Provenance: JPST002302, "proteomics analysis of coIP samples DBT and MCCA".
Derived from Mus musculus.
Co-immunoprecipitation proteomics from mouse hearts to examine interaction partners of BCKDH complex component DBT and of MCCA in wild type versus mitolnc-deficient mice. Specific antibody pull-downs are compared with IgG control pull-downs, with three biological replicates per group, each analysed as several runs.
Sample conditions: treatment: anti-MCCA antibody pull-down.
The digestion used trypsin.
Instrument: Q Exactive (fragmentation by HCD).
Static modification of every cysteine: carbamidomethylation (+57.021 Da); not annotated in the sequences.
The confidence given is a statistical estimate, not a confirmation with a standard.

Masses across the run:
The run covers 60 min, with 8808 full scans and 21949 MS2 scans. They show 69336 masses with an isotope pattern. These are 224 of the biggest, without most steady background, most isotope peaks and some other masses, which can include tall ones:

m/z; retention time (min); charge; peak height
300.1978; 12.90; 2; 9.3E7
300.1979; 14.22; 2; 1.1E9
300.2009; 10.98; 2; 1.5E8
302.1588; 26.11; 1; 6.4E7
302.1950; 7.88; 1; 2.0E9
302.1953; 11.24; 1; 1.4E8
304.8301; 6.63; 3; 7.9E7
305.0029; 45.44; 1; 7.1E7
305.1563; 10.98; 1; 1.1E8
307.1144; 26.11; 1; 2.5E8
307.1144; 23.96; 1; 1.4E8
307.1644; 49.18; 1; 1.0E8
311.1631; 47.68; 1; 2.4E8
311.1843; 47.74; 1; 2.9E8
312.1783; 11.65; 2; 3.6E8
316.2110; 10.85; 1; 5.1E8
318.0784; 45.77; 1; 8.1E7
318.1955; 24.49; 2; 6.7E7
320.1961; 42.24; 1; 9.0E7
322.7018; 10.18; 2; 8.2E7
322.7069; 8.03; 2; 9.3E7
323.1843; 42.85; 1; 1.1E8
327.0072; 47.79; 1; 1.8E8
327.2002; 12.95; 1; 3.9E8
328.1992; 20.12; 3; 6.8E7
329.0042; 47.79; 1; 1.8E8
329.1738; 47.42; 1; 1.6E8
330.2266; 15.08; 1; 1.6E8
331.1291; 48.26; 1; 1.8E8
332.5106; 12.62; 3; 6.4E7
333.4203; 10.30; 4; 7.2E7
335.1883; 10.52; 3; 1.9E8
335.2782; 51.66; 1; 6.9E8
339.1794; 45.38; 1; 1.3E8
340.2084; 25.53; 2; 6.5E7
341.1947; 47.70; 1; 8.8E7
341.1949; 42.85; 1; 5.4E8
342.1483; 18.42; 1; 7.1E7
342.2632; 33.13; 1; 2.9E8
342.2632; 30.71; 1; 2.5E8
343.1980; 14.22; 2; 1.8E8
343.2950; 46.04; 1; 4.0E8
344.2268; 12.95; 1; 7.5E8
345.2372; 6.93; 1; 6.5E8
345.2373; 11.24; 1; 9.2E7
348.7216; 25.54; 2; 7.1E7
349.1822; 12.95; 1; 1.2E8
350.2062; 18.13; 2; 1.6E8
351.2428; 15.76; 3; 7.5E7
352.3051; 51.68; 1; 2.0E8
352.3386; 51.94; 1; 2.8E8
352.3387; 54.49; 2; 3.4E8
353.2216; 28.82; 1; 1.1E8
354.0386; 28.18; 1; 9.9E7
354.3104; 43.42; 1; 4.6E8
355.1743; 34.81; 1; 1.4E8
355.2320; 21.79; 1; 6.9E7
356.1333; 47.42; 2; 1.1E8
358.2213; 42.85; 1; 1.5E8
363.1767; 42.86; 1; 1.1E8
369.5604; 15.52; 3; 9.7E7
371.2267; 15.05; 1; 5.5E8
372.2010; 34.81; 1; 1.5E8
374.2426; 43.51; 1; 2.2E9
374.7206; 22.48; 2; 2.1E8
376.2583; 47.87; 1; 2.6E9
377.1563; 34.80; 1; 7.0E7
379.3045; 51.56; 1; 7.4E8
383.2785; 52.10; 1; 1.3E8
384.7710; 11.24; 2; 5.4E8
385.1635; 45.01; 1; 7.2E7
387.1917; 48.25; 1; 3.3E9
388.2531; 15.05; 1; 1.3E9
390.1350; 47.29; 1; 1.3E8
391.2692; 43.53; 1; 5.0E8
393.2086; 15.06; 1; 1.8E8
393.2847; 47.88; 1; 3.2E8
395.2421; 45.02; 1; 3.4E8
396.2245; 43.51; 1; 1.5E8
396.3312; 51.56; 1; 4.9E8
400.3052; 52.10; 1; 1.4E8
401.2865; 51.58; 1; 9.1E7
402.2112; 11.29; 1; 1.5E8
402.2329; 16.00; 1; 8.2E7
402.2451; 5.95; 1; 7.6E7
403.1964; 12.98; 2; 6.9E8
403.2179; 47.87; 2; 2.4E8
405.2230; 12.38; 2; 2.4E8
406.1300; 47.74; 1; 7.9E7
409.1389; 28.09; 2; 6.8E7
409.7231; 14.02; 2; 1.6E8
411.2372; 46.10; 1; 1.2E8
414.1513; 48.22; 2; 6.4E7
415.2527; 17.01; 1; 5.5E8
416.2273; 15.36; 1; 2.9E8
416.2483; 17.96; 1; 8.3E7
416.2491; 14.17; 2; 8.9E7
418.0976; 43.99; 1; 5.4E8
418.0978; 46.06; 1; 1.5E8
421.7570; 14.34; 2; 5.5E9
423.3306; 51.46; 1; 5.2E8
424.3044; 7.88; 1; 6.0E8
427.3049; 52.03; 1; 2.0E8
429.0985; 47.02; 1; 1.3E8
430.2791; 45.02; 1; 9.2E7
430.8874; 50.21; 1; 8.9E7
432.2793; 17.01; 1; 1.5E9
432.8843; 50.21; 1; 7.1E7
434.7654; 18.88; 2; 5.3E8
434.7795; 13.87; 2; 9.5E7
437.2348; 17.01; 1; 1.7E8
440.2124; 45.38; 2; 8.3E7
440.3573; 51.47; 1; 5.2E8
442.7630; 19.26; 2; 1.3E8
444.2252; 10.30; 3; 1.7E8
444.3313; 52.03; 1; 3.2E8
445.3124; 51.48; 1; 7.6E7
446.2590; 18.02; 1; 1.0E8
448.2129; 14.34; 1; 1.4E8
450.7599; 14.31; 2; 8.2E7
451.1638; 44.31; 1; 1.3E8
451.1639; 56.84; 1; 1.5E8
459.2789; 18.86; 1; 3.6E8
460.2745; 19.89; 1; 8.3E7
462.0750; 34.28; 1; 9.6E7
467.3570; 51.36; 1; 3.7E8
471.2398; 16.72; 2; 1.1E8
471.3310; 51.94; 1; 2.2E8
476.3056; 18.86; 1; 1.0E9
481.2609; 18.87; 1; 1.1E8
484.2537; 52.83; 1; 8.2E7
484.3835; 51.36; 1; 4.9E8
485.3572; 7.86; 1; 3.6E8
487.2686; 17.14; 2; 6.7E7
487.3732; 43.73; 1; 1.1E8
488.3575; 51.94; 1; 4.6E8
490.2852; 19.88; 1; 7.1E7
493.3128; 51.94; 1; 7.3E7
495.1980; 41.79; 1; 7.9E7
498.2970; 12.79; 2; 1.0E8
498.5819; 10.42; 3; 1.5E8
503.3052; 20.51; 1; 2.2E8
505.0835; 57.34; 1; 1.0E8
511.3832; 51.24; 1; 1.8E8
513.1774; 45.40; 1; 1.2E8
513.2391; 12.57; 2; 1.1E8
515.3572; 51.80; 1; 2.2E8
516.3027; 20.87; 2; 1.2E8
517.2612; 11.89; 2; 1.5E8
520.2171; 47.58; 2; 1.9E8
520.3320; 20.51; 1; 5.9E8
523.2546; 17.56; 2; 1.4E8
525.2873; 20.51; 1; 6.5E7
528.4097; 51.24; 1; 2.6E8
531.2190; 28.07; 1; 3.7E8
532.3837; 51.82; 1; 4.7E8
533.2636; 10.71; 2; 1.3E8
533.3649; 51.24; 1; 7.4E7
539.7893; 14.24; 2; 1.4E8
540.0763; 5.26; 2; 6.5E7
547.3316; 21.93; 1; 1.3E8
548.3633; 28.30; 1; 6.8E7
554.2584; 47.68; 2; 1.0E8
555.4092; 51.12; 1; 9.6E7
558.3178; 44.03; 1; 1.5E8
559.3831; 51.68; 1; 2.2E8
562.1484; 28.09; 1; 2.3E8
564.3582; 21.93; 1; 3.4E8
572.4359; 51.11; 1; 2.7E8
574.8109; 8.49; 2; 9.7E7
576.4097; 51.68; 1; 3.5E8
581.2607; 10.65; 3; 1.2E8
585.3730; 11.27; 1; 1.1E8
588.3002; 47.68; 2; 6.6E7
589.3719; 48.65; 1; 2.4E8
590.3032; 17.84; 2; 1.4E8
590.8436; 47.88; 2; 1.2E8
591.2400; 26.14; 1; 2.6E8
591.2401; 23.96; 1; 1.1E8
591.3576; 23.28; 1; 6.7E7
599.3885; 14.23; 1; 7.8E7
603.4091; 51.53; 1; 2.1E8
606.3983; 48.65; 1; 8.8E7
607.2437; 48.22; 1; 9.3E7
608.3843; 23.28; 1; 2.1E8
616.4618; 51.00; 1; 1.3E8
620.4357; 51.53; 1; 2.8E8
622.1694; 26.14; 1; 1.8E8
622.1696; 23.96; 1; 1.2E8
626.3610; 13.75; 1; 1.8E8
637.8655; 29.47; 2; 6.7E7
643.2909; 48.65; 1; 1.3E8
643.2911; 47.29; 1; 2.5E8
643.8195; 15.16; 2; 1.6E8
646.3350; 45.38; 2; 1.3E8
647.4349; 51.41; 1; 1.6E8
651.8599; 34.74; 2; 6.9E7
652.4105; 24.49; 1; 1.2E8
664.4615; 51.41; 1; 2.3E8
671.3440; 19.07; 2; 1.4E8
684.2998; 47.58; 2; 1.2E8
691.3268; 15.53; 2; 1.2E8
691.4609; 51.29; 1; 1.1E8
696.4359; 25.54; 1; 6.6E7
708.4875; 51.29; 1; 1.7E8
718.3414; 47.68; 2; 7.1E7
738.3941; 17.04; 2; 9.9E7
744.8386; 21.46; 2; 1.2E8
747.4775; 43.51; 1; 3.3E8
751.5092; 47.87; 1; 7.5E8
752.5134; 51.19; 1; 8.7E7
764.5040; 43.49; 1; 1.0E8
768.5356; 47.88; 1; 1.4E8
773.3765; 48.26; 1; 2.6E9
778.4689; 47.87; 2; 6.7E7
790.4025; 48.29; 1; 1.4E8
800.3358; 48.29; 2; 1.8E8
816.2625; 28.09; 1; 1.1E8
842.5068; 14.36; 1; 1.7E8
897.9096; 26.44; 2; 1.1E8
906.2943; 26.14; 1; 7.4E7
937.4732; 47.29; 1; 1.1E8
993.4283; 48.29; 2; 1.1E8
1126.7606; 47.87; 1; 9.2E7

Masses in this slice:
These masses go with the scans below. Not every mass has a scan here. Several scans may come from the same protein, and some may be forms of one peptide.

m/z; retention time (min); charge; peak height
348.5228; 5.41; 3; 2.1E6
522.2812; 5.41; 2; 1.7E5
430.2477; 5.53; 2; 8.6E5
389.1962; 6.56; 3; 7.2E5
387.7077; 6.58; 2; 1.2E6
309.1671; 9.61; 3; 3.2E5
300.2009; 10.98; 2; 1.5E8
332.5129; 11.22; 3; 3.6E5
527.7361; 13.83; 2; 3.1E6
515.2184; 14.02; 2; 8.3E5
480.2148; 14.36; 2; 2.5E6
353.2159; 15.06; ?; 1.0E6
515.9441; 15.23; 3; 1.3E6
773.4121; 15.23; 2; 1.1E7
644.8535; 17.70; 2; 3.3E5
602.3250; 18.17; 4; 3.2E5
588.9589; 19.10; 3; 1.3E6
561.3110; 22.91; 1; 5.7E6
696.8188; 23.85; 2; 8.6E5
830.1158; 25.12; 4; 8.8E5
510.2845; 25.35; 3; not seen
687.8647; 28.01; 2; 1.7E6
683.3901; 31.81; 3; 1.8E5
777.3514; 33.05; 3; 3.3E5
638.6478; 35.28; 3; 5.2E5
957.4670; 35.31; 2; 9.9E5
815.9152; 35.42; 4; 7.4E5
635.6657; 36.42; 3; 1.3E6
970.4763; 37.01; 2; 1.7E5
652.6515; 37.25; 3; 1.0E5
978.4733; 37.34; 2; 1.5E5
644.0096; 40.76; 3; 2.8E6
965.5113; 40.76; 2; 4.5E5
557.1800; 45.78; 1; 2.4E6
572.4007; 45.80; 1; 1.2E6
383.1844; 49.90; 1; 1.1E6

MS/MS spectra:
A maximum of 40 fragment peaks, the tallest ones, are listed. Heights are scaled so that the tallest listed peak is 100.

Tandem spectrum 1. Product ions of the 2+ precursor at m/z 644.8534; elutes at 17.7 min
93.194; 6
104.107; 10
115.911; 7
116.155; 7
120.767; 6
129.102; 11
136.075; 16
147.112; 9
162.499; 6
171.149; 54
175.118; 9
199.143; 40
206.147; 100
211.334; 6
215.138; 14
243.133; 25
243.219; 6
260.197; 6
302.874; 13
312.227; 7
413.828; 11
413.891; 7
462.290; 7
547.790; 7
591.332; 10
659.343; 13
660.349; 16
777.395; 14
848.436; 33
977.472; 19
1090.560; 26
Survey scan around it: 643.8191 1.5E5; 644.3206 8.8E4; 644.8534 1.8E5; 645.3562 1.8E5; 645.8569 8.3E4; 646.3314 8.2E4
Likeliest peptide: VVLEAADETTLK
Match probability: 0.99
Assigned peaks: 129.102 (y1-H2O+), 147.112 (y1+), 171.149 (a2+), 199.143 (b2+), 215.138 (internal-TL), 243.133 (internal-LE), 260.197 (y2+), 312.227 (b3+), 462.290 (y4+), 591.332 (y5+), 777.395 (y7+), 848.436 (y8+), 977.472 (y9+), 1090.560 (y10+)

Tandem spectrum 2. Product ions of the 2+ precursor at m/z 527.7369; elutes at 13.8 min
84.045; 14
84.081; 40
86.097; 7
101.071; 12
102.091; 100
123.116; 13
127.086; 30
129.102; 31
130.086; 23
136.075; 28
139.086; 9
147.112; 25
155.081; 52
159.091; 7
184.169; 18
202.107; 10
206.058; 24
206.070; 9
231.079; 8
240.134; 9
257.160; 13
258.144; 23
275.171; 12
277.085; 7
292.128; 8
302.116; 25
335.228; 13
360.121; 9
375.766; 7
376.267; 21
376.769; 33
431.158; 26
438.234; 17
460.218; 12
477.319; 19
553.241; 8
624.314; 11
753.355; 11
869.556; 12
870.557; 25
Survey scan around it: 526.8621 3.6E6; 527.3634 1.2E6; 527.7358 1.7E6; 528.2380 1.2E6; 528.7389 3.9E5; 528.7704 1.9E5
Likeliest peptide: [Delta:H(2)C(2)]-AGM[Oxidation]EWYQK
Match probability: 0.90
Assigned peaks: 84.045 (Imm-E-H2O), 84.081 (Imm-K-NH3), 101.071 (Imm-Q), 127.086 (a2+), 129.102 (y1-H2O+), 130.086 (y1-NH3+), 136.075 (Imm-Y), 147.112 (y1+), 155.081 (b2+), 159.091 (Imm-W), 257.160 (y2-H2O+), 258.144 (y2-NH3+), 275.171 (y2+), 302.116 (b3+), 431.158 (b4+), 438.234 (y3+), 553.241 (b5-CH4SO+), 624.314 (y4+), 753.355 (y5+)

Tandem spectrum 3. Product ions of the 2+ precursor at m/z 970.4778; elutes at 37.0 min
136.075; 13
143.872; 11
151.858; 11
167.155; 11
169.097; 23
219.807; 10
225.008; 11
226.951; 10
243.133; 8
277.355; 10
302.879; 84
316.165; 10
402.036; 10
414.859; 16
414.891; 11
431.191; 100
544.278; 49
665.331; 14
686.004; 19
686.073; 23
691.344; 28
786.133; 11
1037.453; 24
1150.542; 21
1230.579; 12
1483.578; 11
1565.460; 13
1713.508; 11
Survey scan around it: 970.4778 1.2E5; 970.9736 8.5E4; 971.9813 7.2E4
Likeliest peptide: [Delta:H(2)C(2)]-AAFDIFVLGAEDGCISTK
Match probability: 0.40
Assigned peaks: 169.097 (b2+), 316.165 (b3+), 431.191 (b4+), 544.278 (b5+), 665.331 (y6+), 691.344 (b6+), 1037.453 (y10+), 1150.542 (y11+)

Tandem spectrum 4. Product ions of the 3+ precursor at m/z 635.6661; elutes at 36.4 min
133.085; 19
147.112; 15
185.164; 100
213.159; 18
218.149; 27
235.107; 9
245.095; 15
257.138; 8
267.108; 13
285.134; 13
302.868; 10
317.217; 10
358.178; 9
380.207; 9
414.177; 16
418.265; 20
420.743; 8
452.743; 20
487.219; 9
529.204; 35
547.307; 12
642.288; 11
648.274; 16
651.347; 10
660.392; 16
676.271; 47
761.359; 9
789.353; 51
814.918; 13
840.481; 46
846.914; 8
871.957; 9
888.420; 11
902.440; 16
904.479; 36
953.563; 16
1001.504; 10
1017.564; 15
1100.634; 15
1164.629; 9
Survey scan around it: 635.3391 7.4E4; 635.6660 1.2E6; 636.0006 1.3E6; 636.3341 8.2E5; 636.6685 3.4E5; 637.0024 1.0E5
Likeliest peptide: VLDFEHFLPM[Oxidation]LQ[Deamidated]TVAK
Match probability: 0.95
Assigned peaks: 147.112 (y1+), 185.164 (a2+), 213.159 (b2+), 218.149 (y2+), 245.095 (internal-PM[Oxidation]), 257.138 (internal-HF-CO), 267.108 (internal-EH), 285.134 (internal-HF), 317.217 (y3+), 358.178 (internal-LPM[Oxidation]), 414.177 (internal-FEH), 418.265 (y4+), 420.743 (y8-CH4SO++), 452.743 (y8++), 487.219 (internal-PM[Oxidation]LQ[Deamidated]), 529.204 (internal-DFEH), 547.307 (y5+), 651.347 (y11++), 660.392 (y6+), 814.918 (y14-CH4SO++), 840.481 (y8-CH4SO+), 846.914 (y14++), 888.420 (b7+), 904.479 (y8+), 953.563 (y9-CH4SO+), 1001.504 (b8+), 1017.564 (y9+), 1100.634 (y10-CH4SO+), 1164.629 (y10+)

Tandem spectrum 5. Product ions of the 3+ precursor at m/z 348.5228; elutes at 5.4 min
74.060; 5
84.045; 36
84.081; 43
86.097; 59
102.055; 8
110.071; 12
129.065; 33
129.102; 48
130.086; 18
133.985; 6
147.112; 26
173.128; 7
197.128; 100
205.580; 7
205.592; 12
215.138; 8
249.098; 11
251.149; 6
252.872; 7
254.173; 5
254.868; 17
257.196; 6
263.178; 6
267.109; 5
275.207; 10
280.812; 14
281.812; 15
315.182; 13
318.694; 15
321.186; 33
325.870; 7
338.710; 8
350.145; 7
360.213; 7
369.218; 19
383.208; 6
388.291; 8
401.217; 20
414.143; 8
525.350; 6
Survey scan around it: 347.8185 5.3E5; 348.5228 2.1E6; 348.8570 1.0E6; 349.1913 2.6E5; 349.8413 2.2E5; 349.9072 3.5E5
Likeliest peptide: EIM[Oxidation]EHIKK
Match probability: 0.99
Assigned peaks: 74.060 (y1++), 84.045 (Imm-E-H2O), 84.081 (Imm-K-NH3), 86.097 (Imm-L/I), 102.055 (a1+), 110.071 (Imm-H), 129.102 (y1-H2O+), 130.086 (y1-NH3+), 147.112 (y1+), 215.138 (a2+), 257.196 (y2-H2O+), 263.178 (y4++), 275.207 (y2+), 318.694 (y5-H2O++), 369.218 (y6-CH4SO++), 388.291 (y3+), 401.217 (y6++), 414.143 (internal-M[Oxidation]EH), 525.350 (y4+)

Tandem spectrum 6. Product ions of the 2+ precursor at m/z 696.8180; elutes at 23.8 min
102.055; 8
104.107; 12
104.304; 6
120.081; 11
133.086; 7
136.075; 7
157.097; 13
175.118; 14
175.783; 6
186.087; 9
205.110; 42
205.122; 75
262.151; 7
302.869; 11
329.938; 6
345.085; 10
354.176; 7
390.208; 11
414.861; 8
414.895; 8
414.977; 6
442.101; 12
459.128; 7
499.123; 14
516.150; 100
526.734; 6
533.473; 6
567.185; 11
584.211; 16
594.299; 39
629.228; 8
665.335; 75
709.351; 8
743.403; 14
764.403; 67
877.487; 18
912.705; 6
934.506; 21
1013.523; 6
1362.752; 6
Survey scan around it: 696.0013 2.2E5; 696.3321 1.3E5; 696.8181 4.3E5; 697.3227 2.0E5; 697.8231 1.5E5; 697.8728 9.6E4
Likeliest peptide: CSN[Ammonia-loss]NGLVAGFQSR
Match probability: 0.40
Also possible: CSNN[Ammonia-loss]GLVAGFQSR (confidence 0.30)
Same sequence; the site is what is uncertain.
Assigned peaks for the leading candidate: 120.081 (Imm-F), 175.118 (y1+), 262.151 (y2+), 345.085 (b3+), 390.208 (y3+), 442.101 (b4-NH3+), 459.128 (b4+), 499.123 (b5-NH3+), 516.150 (b5+), 594.299 (y5+), 629.228 (b6+), 665.335 (y6+), 764.403 (y7+), 877.487 (y8+), 934.506 (y9+)

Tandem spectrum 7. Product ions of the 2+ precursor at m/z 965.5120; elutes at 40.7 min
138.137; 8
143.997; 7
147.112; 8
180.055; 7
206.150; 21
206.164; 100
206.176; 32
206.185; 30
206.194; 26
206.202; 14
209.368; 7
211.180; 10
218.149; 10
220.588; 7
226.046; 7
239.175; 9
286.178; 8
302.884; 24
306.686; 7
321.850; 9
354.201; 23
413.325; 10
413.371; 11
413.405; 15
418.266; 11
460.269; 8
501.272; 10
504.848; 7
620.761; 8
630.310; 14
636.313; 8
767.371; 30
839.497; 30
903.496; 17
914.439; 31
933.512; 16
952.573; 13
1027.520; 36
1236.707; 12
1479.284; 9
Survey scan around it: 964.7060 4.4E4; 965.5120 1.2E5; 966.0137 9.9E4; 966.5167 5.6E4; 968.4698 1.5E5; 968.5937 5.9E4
Against scan 4, this peptide measures about 25.03 Da heavier. Shared peaks include that scan's y1+, y2+ and y4+.
Likeliest peptide: [Delta:H(2)C(2)]-VLDFEHFLPM[Oxidation]LQTVAK
Match probability: 0.85
Assigned peaks: 147.112 (y1+), 211.180 (a2+), 218.149 (y2+), 239.175 (b2+), 354.201 (b3+), 418.266 (y4+), 501.272 (b4+), 630.310 (b5+), 636.313 (b10++), 767.371 (b6+), 839.497 (y8-CH4SO+), 903.496 (y8+), 914.439 (b7+), 933.512 (prec-CH4SO++), 1027.520 (b8+), 1236.707 (y11-CH4SO+)

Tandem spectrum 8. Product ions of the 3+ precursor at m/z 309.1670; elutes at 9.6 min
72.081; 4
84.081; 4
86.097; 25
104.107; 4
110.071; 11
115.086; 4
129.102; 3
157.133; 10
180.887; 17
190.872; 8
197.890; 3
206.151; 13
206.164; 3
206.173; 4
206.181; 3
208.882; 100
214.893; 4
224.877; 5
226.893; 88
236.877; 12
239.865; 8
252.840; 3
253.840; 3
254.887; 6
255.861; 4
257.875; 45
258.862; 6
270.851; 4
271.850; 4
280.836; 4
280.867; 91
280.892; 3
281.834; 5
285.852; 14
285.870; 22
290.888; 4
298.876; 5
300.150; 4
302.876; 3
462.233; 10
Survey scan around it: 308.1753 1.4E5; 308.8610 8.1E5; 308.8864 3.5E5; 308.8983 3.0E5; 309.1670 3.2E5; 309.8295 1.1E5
Likeliest peptide: unknown

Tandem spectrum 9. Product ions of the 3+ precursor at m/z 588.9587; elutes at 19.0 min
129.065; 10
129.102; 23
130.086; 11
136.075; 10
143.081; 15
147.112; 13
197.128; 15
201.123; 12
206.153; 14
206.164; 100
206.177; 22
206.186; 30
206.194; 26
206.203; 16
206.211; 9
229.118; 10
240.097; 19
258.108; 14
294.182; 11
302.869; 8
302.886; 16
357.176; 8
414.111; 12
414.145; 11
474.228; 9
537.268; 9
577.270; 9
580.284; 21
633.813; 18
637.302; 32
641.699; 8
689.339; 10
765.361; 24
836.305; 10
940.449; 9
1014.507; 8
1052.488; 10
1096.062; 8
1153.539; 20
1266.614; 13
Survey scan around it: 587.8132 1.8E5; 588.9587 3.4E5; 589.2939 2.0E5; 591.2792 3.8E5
Likeliest peptide: AAVEQLTEEQ[Deamidated]KNEFK
Match probability: 0.90
Also possible: AAVEQLTEEQKN[Deamidated]EFK (confidence 0.05)
Same sequence; the site is what is uncertain.
Assigned peaks for the leading candidate: 129.102 (y1-H2O+), 130.086 (y1-NH3+), 143.081 (b2+), 147.112 (y1+), 294.182 (y2+), 357.176 (internal-VEQ), 537.268 (y4+), 577.270 (y9++), 633.813 (y10++), 689.339 (y11-NH3++), 1052.488 (y8+), 1153.539 (y9+), 1266.614 (y10+)

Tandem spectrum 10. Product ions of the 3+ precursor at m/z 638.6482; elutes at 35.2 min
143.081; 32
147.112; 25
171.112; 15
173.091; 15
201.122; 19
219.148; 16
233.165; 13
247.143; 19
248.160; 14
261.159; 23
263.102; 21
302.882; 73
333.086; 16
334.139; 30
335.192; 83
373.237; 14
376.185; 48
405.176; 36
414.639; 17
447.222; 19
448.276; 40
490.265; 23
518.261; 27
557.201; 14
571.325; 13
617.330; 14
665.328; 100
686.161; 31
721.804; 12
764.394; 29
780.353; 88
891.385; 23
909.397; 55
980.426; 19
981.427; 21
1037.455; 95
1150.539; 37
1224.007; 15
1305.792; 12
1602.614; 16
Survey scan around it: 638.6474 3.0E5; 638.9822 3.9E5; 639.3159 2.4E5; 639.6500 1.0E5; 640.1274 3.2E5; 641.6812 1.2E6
Likeliest peptide: AAFDIFVLGAEDGCISTK
Match probability: 0.99
Assigned peaks: 143.081 (b2+), 147.112 (y1+), 171.112 (internal-LG), 201.122 (internal-IS), 219.148 (internal-FV-CO), 233.165 (internal-IF-CO), 247.143 (internal-FV), 248.160 (y2+), 261.159 (internal-IF), 263.102 (internal-FD), 333.086 (internal-DGC), 334.139 (internal-AFD), 335.192 (y3+), 376.185 (internal-FDI), 405.176 (b4+), 447.222 (internal-AFDI), 448.276 (y4+), 490.265 (a5+), 518.261 (b5+), 665.328 (b6+), 764.394 (b7+), 780.353 (y7+), 891.385 (y8-H2O+), 909.397 (y8+), 980.426 (y9+), 981.427 (y9+ isotope), 1037.455 (y10+), 1150.539 (y11+)

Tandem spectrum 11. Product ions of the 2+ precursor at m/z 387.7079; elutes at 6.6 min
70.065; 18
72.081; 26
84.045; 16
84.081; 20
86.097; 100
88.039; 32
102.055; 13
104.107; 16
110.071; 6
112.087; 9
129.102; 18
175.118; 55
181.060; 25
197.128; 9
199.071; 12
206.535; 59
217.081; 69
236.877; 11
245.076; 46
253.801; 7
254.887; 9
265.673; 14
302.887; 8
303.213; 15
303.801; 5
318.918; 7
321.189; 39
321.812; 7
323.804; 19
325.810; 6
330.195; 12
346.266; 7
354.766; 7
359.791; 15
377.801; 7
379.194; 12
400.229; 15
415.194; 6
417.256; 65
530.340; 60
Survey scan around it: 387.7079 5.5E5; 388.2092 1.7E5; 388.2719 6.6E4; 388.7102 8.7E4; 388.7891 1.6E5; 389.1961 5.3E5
Likeliest peptide: unidentified

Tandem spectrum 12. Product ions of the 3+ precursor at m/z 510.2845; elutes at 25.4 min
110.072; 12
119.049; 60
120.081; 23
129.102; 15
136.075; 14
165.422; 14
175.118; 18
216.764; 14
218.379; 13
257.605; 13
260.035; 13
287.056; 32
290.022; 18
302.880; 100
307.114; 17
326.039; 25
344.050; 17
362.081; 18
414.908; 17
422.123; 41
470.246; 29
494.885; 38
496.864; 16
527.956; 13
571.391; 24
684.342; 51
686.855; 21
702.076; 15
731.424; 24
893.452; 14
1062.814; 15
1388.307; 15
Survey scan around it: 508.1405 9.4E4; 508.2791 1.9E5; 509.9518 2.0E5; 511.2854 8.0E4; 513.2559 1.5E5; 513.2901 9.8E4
Likeliest peptide: RANQVDICALVLR picked at isotope +1
Match probability: 0.90
Assigned peaks: 175.118 (y1+), 470.246 (b4+), 571.391 (y5+), 684.342 (b6+), 731.424 (y6+)

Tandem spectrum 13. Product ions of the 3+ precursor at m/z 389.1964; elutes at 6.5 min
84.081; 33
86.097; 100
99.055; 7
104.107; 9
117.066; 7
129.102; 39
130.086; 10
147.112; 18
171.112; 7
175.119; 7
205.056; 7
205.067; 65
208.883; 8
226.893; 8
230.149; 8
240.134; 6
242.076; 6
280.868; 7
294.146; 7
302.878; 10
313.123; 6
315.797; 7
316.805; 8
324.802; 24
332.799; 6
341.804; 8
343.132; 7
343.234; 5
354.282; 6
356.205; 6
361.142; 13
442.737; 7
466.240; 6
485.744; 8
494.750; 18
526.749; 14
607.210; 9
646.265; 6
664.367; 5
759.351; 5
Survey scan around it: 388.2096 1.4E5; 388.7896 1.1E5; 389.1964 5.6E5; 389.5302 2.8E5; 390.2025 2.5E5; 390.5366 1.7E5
Likeliest peptide: LGSDEKEIM[Oxidation]K
Match probability: 0.99
Assigned peaks: 84.081 (Imm-K-NH3), 86.097 (Imm-L/I), 129.102 (y1-H2O+), 130.086 (y1-NH3+), 147.112 (y1+), 171.112 (b2+), 230.149 (a3+), 240.134 (b3-H2O+), 294.146 (y2+), 343.234 (y3-CH4SO+), 494.750 (y9-CH4SO++), 526.749 (y9++), 664.367 (y5+), 759.351 (b7+)

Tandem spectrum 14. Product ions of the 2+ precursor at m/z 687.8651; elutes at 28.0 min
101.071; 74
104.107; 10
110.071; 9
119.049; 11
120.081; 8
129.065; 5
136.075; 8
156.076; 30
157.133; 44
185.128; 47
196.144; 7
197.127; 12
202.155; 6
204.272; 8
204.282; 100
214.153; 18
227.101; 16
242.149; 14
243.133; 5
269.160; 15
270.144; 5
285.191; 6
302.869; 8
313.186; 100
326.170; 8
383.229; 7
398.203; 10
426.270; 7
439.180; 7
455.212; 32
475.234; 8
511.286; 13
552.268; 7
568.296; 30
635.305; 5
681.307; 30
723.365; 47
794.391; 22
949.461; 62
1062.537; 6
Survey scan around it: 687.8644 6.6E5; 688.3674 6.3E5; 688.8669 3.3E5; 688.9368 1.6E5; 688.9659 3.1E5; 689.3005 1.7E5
Likeliest peptide: ALQLPEPDLEIH
Match probability: 0.99
Assigned peaks: 101.071 (Imm-Q), 110.071 (Imm-H), 156.076 (y1+), 157.133 (a2+), 185.128 (b2+), 214.153 (internal-LQ-CO), 227.101 (internal-PE), 242.149 (internal-LQ), 243.133 (internal-LE), 269.160 (y2+), 285.191 (a3+), 313.186 (b3+), 326.170 (internal-PDL), 398.203 (y3+), 426.270 (b4+), 439.180 (internal-PEPD), 455.212 (internal-EPDL), 475.234 (y8++), 511.286 (y4+), 552.268 (internal-PEPDL), 568.296 (internal-PDLEI), 681.307 (internal-PEPDLE), 723.365 (y6+), 949.461 (y8+), 1062.537 (y9+)

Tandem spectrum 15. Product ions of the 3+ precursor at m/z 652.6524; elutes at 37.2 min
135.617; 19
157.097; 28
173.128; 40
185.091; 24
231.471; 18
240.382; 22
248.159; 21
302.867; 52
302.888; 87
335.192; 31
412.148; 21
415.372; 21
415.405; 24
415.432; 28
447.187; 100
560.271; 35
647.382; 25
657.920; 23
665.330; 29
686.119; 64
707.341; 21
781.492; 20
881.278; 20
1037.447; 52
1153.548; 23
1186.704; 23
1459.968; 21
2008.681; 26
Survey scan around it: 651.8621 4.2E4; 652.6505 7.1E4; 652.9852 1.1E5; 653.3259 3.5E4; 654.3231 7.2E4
Likeliest peptide: [Acetyl]-AAFDIFVLGAEDGCISTK
Match probability: 0.40
Assigned peaks: 157.097 (a2+), 185.091 (b2+), 248.159 (y2+), 335.192 (y3+), 447.187 (b4+), 560.271 (b5+), 665.330 (y6+), 707.341 (b6+), 1037.447 (y10+)

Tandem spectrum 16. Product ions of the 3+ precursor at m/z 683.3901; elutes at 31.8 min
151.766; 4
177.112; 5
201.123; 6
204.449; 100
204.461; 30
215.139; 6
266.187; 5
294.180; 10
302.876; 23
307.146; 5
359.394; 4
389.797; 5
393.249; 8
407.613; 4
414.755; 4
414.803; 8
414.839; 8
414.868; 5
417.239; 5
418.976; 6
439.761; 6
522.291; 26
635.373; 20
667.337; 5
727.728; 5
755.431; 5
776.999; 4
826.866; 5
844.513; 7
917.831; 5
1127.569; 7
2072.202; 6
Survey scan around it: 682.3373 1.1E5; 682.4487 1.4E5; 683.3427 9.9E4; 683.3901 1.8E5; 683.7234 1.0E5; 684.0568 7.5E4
Likeliest peptide: [Delta:H(2)C(2)]-PGIVELPTLEELKVEEVK
Match probability: 0.35
Assigned peaks: 266.187 (a3+), 294.180 (b3+), 393.249 (b4+), 522.291 (b5+), 635.373 (b6+), 844.513 (y7+)

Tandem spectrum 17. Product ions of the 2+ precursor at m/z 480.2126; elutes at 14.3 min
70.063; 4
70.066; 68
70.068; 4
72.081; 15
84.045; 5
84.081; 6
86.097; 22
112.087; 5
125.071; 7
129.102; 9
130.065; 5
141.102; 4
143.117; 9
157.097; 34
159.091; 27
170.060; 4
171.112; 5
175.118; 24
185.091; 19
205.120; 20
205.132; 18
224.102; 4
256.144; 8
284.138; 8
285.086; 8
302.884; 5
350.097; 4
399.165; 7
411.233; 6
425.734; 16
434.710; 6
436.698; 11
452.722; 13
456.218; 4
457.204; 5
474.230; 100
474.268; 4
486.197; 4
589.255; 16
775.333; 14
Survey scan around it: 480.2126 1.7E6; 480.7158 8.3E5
Likeliest peptide: SPWDPSDR
Match probability: 0.99
Assigned peaks: 70.066 (Imm-P), 112.087 (Imm-R-NH3), 157.097 (a2+), 159.091 (Imm-W), 175.118 (y1+), 185.091 (b2+), 256.144 (internal-PW-CO), 284.138 (internal-PW), 399.165 (internal-PWD), 436.698 (y7++), 456.218 (y4-H2O+), 457.204 (y4-NH3+), 474.230 (y4+), 486.197 (b4+), 589.255 (y5+), 775.333 (y6+)

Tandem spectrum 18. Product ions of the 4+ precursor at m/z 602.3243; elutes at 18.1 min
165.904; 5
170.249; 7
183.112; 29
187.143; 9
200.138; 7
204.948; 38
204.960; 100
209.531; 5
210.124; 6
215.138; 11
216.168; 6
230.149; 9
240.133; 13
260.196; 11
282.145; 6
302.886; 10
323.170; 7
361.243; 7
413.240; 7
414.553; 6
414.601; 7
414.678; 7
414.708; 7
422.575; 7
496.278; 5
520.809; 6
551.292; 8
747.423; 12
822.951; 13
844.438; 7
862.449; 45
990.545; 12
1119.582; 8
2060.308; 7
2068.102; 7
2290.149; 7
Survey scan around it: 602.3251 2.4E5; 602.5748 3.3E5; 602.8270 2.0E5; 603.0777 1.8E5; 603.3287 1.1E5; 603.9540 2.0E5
Likeliest peptide: QVASM[Oxidation]TKPTTIIEKN[Deamidated]GDTITIK
Match probability: 0.90
Assigned peaks: 200.138 (a2+), 210.124 (b2-H2O+), 260.196 (y2+), 282.145 (b3-NH3+), 361.243 (y3+), 413.240 (internal-PTTI), 551.292 (y10-H2O++), 747.423 (y7+), 822.951 (y15++), 844.438 (y8-H2O+), 862.449 (y8+), 990.545 (y9+), 1119.582 (y10+)

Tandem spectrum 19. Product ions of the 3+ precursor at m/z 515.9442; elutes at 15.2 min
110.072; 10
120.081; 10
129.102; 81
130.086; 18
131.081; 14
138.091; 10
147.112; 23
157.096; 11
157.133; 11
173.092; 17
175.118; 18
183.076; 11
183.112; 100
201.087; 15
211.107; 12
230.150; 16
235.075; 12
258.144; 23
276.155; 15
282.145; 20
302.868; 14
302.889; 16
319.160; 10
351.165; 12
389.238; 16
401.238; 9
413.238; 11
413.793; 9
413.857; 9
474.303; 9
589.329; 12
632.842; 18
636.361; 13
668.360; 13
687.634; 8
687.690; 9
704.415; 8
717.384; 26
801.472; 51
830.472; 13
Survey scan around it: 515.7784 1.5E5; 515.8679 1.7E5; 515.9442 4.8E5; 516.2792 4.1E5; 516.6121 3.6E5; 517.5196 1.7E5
Likeliest peptide: [Gln->pyro-Glu]-QVASM[Oxidation]TKPTTIIEK
Match probability: 0.99
Assigned peaks: 129.102 (y1-H2O+), 130.086 (y1-NH3+), 147.112 (y1+), 183.112 (a2+), 211.107 (b2+), 230.150 (internal-TK), 235.075 (internal-SM[Oxidation]), 258.144 (y2-H2O+), 276.155 (y2+), 282.145 (b3+), 351.165 (b4-H2O+), 389.238 (y3+), 401.238 (y7++), 413.238 (internal-PTTI), 589.329 (y10++), 632.842 (y11++), 636.361 (y12-CH4SO++), 668.360 (y12++), 704.415 (y6+), 801.472 (y7+)

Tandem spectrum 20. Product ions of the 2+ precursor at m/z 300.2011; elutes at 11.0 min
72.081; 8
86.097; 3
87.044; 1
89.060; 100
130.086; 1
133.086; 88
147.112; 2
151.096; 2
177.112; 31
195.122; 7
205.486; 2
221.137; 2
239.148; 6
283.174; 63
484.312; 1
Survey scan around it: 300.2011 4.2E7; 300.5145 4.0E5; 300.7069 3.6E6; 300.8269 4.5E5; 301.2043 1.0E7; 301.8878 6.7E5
Likeliest peptide: no confident match

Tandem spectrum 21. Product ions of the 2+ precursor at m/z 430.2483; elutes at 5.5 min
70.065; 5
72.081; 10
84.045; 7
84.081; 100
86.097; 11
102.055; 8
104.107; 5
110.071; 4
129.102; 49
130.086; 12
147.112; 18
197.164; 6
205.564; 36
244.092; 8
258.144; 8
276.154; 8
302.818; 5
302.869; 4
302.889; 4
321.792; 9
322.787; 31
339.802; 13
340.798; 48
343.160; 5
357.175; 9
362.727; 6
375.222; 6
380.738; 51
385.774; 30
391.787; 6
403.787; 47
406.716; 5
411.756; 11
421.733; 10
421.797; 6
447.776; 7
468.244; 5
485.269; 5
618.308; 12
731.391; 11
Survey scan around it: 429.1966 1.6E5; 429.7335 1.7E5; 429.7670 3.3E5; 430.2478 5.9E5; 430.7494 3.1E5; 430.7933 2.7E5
Likeliest peptide: KLDQVEK
Match probability: 0.99
Assigned peaks: 72.081 (Imm-V), 84.045 (Imm-E-H2O), 84.081 (Imm-K-NH3), 86.097 (Imm-L/I), 102.055 (Imm-E), 129.102 (y1-H2O+), 130.086 (y1-NH3+), 147.112 (y1+), 258.144 (y2-H2O+), 276.154 (y2+), 375.222 (y3+), 421.733 (prec-NH3++), 468.244 (b4-NH3+), 485.269 (b4+), 618.308 (y5+), 731.391 (y6+)

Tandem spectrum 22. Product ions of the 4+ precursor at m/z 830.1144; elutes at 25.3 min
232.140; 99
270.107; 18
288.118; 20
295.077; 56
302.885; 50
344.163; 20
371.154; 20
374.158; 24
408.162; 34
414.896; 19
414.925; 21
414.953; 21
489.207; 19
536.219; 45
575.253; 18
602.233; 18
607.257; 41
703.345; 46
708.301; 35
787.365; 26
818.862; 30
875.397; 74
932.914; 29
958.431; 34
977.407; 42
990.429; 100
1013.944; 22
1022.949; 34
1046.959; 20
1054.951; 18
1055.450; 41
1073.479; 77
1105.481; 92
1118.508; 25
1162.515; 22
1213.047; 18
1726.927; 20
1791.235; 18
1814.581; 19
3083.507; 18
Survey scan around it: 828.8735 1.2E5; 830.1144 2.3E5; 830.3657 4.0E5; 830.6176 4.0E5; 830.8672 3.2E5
Likeliest peptide: M[Dioxidation]MLQATGETITEDDIEELM[Oxidation]KDGDKNNDGR
Match probability: 0.60
Also possible: MM[Dioxidation]LQATGETITEDDIEELM[Oxidation]KDGDKNNDGR (confidence 0.30)
Same sequence; the site is what is uncertain.
Assigned peaks for the leading candidate: 232.140 (y2+), 270.107 (internal-TGE-H2O), 288.118 (internal-TGE), 295.077 (b2+), 408.162 (b3+), 536.219 (b4+), 575.253 (y5+), 607.257 (b5+), 703.345 (y6+), 708.301 (b6+), 818.862 (y14++), 875.397 (y8+), 932.914 (y16++), 977.407 (b9-H2O+), 990.429 (y9+), 1022.949 (y18-CH4SO++), 1054.951 (y18++), 1055.450 (y18++ isotope), 1073.479 (y19-CH4SO++), 1105.481 (y19++), 1118.508 (y10+)

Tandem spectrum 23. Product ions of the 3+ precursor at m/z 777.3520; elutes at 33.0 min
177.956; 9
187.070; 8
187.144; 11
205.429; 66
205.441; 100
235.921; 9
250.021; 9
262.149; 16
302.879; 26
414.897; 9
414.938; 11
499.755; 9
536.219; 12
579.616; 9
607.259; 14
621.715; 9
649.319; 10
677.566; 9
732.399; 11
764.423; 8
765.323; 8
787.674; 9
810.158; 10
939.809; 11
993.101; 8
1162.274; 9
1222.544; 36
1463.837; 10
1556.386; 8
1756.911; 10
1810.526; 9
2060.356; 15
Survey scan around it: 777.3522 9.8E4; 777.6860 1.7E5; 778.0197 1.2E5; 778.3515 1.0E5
Likeliest peptide: M[Oxidation]M[Oxidation]LQATGETITEDDIEELMK
Match probability: 0.90
Assigned peaks: 536.219 (b4+), 607.259 (b5+), 649.319 (y5+), 765.323 (b7+), 1222.544 (y10+)

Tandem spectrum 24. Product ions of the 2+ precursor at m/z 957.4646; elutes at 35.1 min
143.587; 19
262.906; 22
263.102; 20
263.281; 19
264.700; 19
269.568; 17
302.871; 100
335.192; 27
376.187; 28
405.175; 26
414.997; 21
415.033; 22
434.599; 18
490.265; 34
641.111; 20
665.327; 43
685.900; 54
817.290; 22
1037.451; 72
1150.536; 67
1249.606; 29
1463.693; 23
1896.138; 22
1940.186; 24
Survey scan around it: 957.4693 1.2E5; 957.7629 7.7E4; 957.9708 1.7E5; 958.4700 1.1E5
Same neutral mass as scan 10, in a different charge state and at about the same time. Shared peaks include scan 10's b4+, b6+, y3+, y10+ and y11+.
Likeliest peptide: AAFDIFVLGAEDGCISTK
Match probability: 0.90
Assigned peaks: 335.192 (y3+), 376.187 (internal-FDI), 405.175 (b4+), 665.327 (b6+), 1037.451 (y10+), 1150.536 (y11+), 1249.606 (b12+)

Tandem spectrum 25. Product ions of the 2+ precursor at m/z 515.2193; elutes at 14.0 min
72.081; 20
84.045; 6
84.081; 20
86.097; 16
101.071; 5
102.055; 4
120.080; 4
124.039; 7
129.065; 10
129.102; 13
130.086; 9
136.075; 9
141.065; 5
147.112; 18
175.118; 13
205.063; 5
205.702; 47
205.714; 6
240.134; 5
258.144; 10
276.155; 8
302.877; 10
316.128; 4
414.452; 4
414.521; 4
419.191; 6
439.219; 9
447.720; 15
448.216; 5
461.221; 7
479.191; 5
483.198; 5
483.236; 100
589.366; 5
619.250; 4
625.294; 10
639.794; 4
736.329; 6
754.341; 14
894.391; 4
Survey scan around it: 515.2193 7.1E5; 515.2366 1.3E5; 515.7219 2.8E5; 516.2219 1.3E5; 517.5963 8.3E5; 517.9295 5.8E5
Likeliest peptide: AGM[Oxidation]EWYQ[Deamidated]K
Match probability: 0.99
Assigned peaks: 84.045 (Imm-E-H2O), 84.081 (Imm-K-NH3), 101.071 (a2+), 102.055 (Imm-E), 129.065 (b2+), 129.102 (y1-H2O+), 130.086 (y1-NH3+), 136.075 (Imm-Y), 147.112 (y1+), 258.144 (y2-H2O+), 276.155 (y2+), 439.219 (y3+), 479.191 (internal-EWY), 625.294 (y4+), 736.329 (y5-H2O+), 754.341 (y5+)

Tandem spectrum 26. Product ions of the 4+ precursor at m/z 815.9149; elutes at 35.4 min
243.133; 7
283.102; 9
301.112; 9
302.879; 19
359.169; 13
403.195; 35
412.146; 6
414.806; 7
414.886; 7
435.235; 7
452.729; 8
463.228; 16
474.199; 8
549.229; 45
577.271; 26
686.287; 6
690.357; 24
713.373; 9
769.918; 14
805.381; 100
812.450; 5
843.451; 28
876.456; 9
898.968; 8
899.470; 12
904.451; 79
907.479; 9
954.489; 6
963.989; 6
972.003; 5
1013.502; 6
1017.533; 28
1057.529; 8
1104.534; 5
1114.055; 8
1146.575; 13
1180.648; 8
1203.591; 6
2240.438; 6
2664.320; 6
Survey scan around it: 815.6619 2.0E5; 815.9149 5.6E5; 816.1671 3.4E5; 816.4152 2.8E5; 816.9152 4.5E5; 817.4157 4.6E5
Likeliest peptide: unassigned

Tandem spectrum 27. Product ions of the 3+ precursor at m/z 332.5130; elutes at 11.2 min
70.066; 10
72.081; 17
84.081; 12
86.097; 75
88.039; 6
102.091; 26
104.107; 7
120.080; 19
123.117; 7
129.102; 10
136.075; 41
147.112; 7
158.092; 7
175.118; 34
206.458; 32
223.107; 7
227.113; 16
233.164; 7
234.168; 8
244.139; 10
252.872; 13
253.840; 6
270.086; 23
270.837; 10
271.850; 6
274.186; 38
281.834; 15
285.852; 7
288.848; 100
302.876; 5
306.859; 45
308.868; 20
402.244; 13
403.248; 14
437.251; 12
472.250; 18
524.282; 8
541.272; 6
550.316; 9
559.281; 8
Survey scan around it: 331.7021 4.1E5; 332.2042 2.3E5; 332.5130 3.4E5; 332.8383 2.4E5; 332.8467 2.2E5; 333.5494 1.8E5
Likeliest peptide: SRLDSYVR
Match probability: 0.99
Assigned peaks: 72.081 (Imm-V), 86.097 (Imm-L/I), 88.039 (Imm-D), 136.075 (Imm-Y), 158.092 (y1-NH3+), 175.118 (y1+), 227.113 (b2-NH3+), 244.139 (b2+), 274.186 (y2+), 437.251 (y3+), 472.250 (b4+), 524.282 (y4+), 541.272 (b5-H2O+), 559.281 (b5+)

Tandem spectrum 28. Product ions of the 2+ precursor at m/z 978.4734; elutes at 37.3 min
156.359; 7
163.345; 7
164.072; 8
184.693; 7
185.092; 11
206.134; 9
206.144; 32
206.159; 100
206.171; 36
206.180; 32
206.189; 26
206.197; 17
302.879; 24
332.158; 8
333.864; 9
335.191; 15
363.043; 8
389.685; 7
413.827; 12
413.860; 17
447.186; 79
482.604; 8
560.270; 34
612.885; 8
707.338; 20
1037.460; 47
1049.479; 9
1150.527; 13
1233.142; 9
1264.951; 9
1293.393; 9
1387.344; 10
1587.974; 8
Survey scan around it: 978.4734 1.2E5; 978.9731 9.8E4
Likeliest peptide: [Acetyl]-AAFDIFVLGAEDGCISTK
Match probability: 0.40
Assigned peaks: 185.092 (b2+), 332.158 (b3+), 335.191 (y3+), 447.186 (b4+), 560.270 (b5+), 707.338 (b6+), 1037.460 (y10+), 1150.527 (y11+)

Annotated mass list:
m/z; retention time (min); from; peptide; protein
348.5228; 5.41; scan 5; EIM[Oxidation]EHIKK; Mrps25
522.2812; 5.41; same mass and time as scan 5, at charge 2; EIM[Oxidation]EHIKK; Mrps25
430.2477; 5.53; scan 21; KLDQVEK; Atp5po
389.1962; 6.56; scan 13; LGSDEKEIM[Oxidation]K; Tinagl1
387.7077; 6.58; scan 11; not assigned; -
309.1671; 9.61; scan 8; not assigned; -
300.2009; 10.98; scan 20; not assigned; -
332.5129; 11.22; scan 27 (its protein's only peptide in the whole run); SRLDSYVR; Trappc1 (rests on one peptide)
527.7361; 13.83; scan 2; [Delta:H(2)C(2)]-AGM[Oxidation]EWYQK; Dpt
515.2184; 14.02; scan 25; AGM[Oxidation]EWYQ[Deamidated]K; Dpt
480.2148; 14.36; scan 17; SPWDPSDR; Nppa
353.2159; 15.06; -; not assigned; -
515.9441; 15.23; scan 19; [Gln->pyro-Glu]-QVASM[Oxidation]TKPTTIIEK; Fabp3
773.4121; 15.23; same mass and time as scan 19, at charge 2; [Gln->pyro-Glu]-QVASM[Oxidation]TKPTTIIEK; Fabp3
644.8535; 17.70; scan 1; VVLEAADETTLK; Ptrhd1
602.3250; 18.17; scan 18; QVASM[Oxidation]TKPTTIIEKN[Deamidated]GDTITIK; Fabp3
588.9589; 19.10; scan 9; AAVEQLTEEQ[Deamidated]KNEFK (site uncertain); Tnnc1
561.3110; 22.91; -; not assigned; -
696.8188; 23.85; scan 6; CSN[Ammonia-loss]NGLVAGFQSR (only a guess); Dpt, if the peptide is right
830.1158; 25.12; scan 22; M[Dioxidation]MLQATGETITEDDIEELM[Oxidation]KDGDKNNDGR (site uncertain); Tnnc1
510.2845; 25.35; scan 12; RANQVDICALVLR picked at isotope +1; Mrps24
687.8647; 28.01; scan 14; ALQLPEPDLEIH; Tmem126a
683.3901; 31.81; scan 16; [Delta:H(2)C(2)]-PGIVELPTLEELKVEEVK (only a guess); Ndufa8, if the peptide is right
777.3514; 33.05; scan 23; M[Oxidation]M[Oxidation]LQATGETITEDDIEELMK; Tnnc1
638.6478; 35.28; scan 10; AAFDIFVLGAEDGCISTK; Tnnc1
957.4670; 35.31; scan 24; AAFDIFVLGAEDGCISTK; Tnnc1
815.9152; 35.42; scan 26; not assigned; -
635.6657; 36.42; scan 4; VLDFEHFLPM[Oxidation]LQ[Deamidated]TVAK; Myl6
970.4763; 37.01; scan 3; [Delta:H(2)C(2)]-AAFDIFVLGAEDGCISTK (only a guess); Tnnc1, if the peptide is right
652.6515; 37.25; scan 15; [Acetyl]-AAFDIFVLGAEDGCISTK (only a guess); Tnnc1, if the peptide is right
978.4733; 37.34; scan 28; [Acetyl]-AAFDIFVLGAEDGCISTK (only a guess); Tnnc1, if the peptide is right
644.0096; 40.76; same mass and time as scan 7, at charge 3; [Delta:H(2)C(2)]-VLDFEHFLPM[Oxidation]LQTVAK; Myl6
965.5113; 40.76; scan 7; [Delta:H(2)C(2)]-VLDFEHFLPM[Oxidation]LQTVAK; Myl6
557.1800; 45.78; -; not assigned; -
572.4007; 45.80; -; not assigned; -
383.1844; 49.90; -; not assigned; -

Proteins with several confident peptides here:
- Scans 9, 10, 22, 23 and 24: 4 peptides of Troponin C, slow skeletal and cardiac muscles (Tnnc1, P19123). These scans cover residues 7-39 and 119-147 of its 161 residues. Scans 3, 15 and 28 may belong here too.
- Scans 18 and 19: 2 peptides of Fatty acid-binding protein, heart (Fabp3, P11404). These scans cover residues 32-53 of its 133 residues.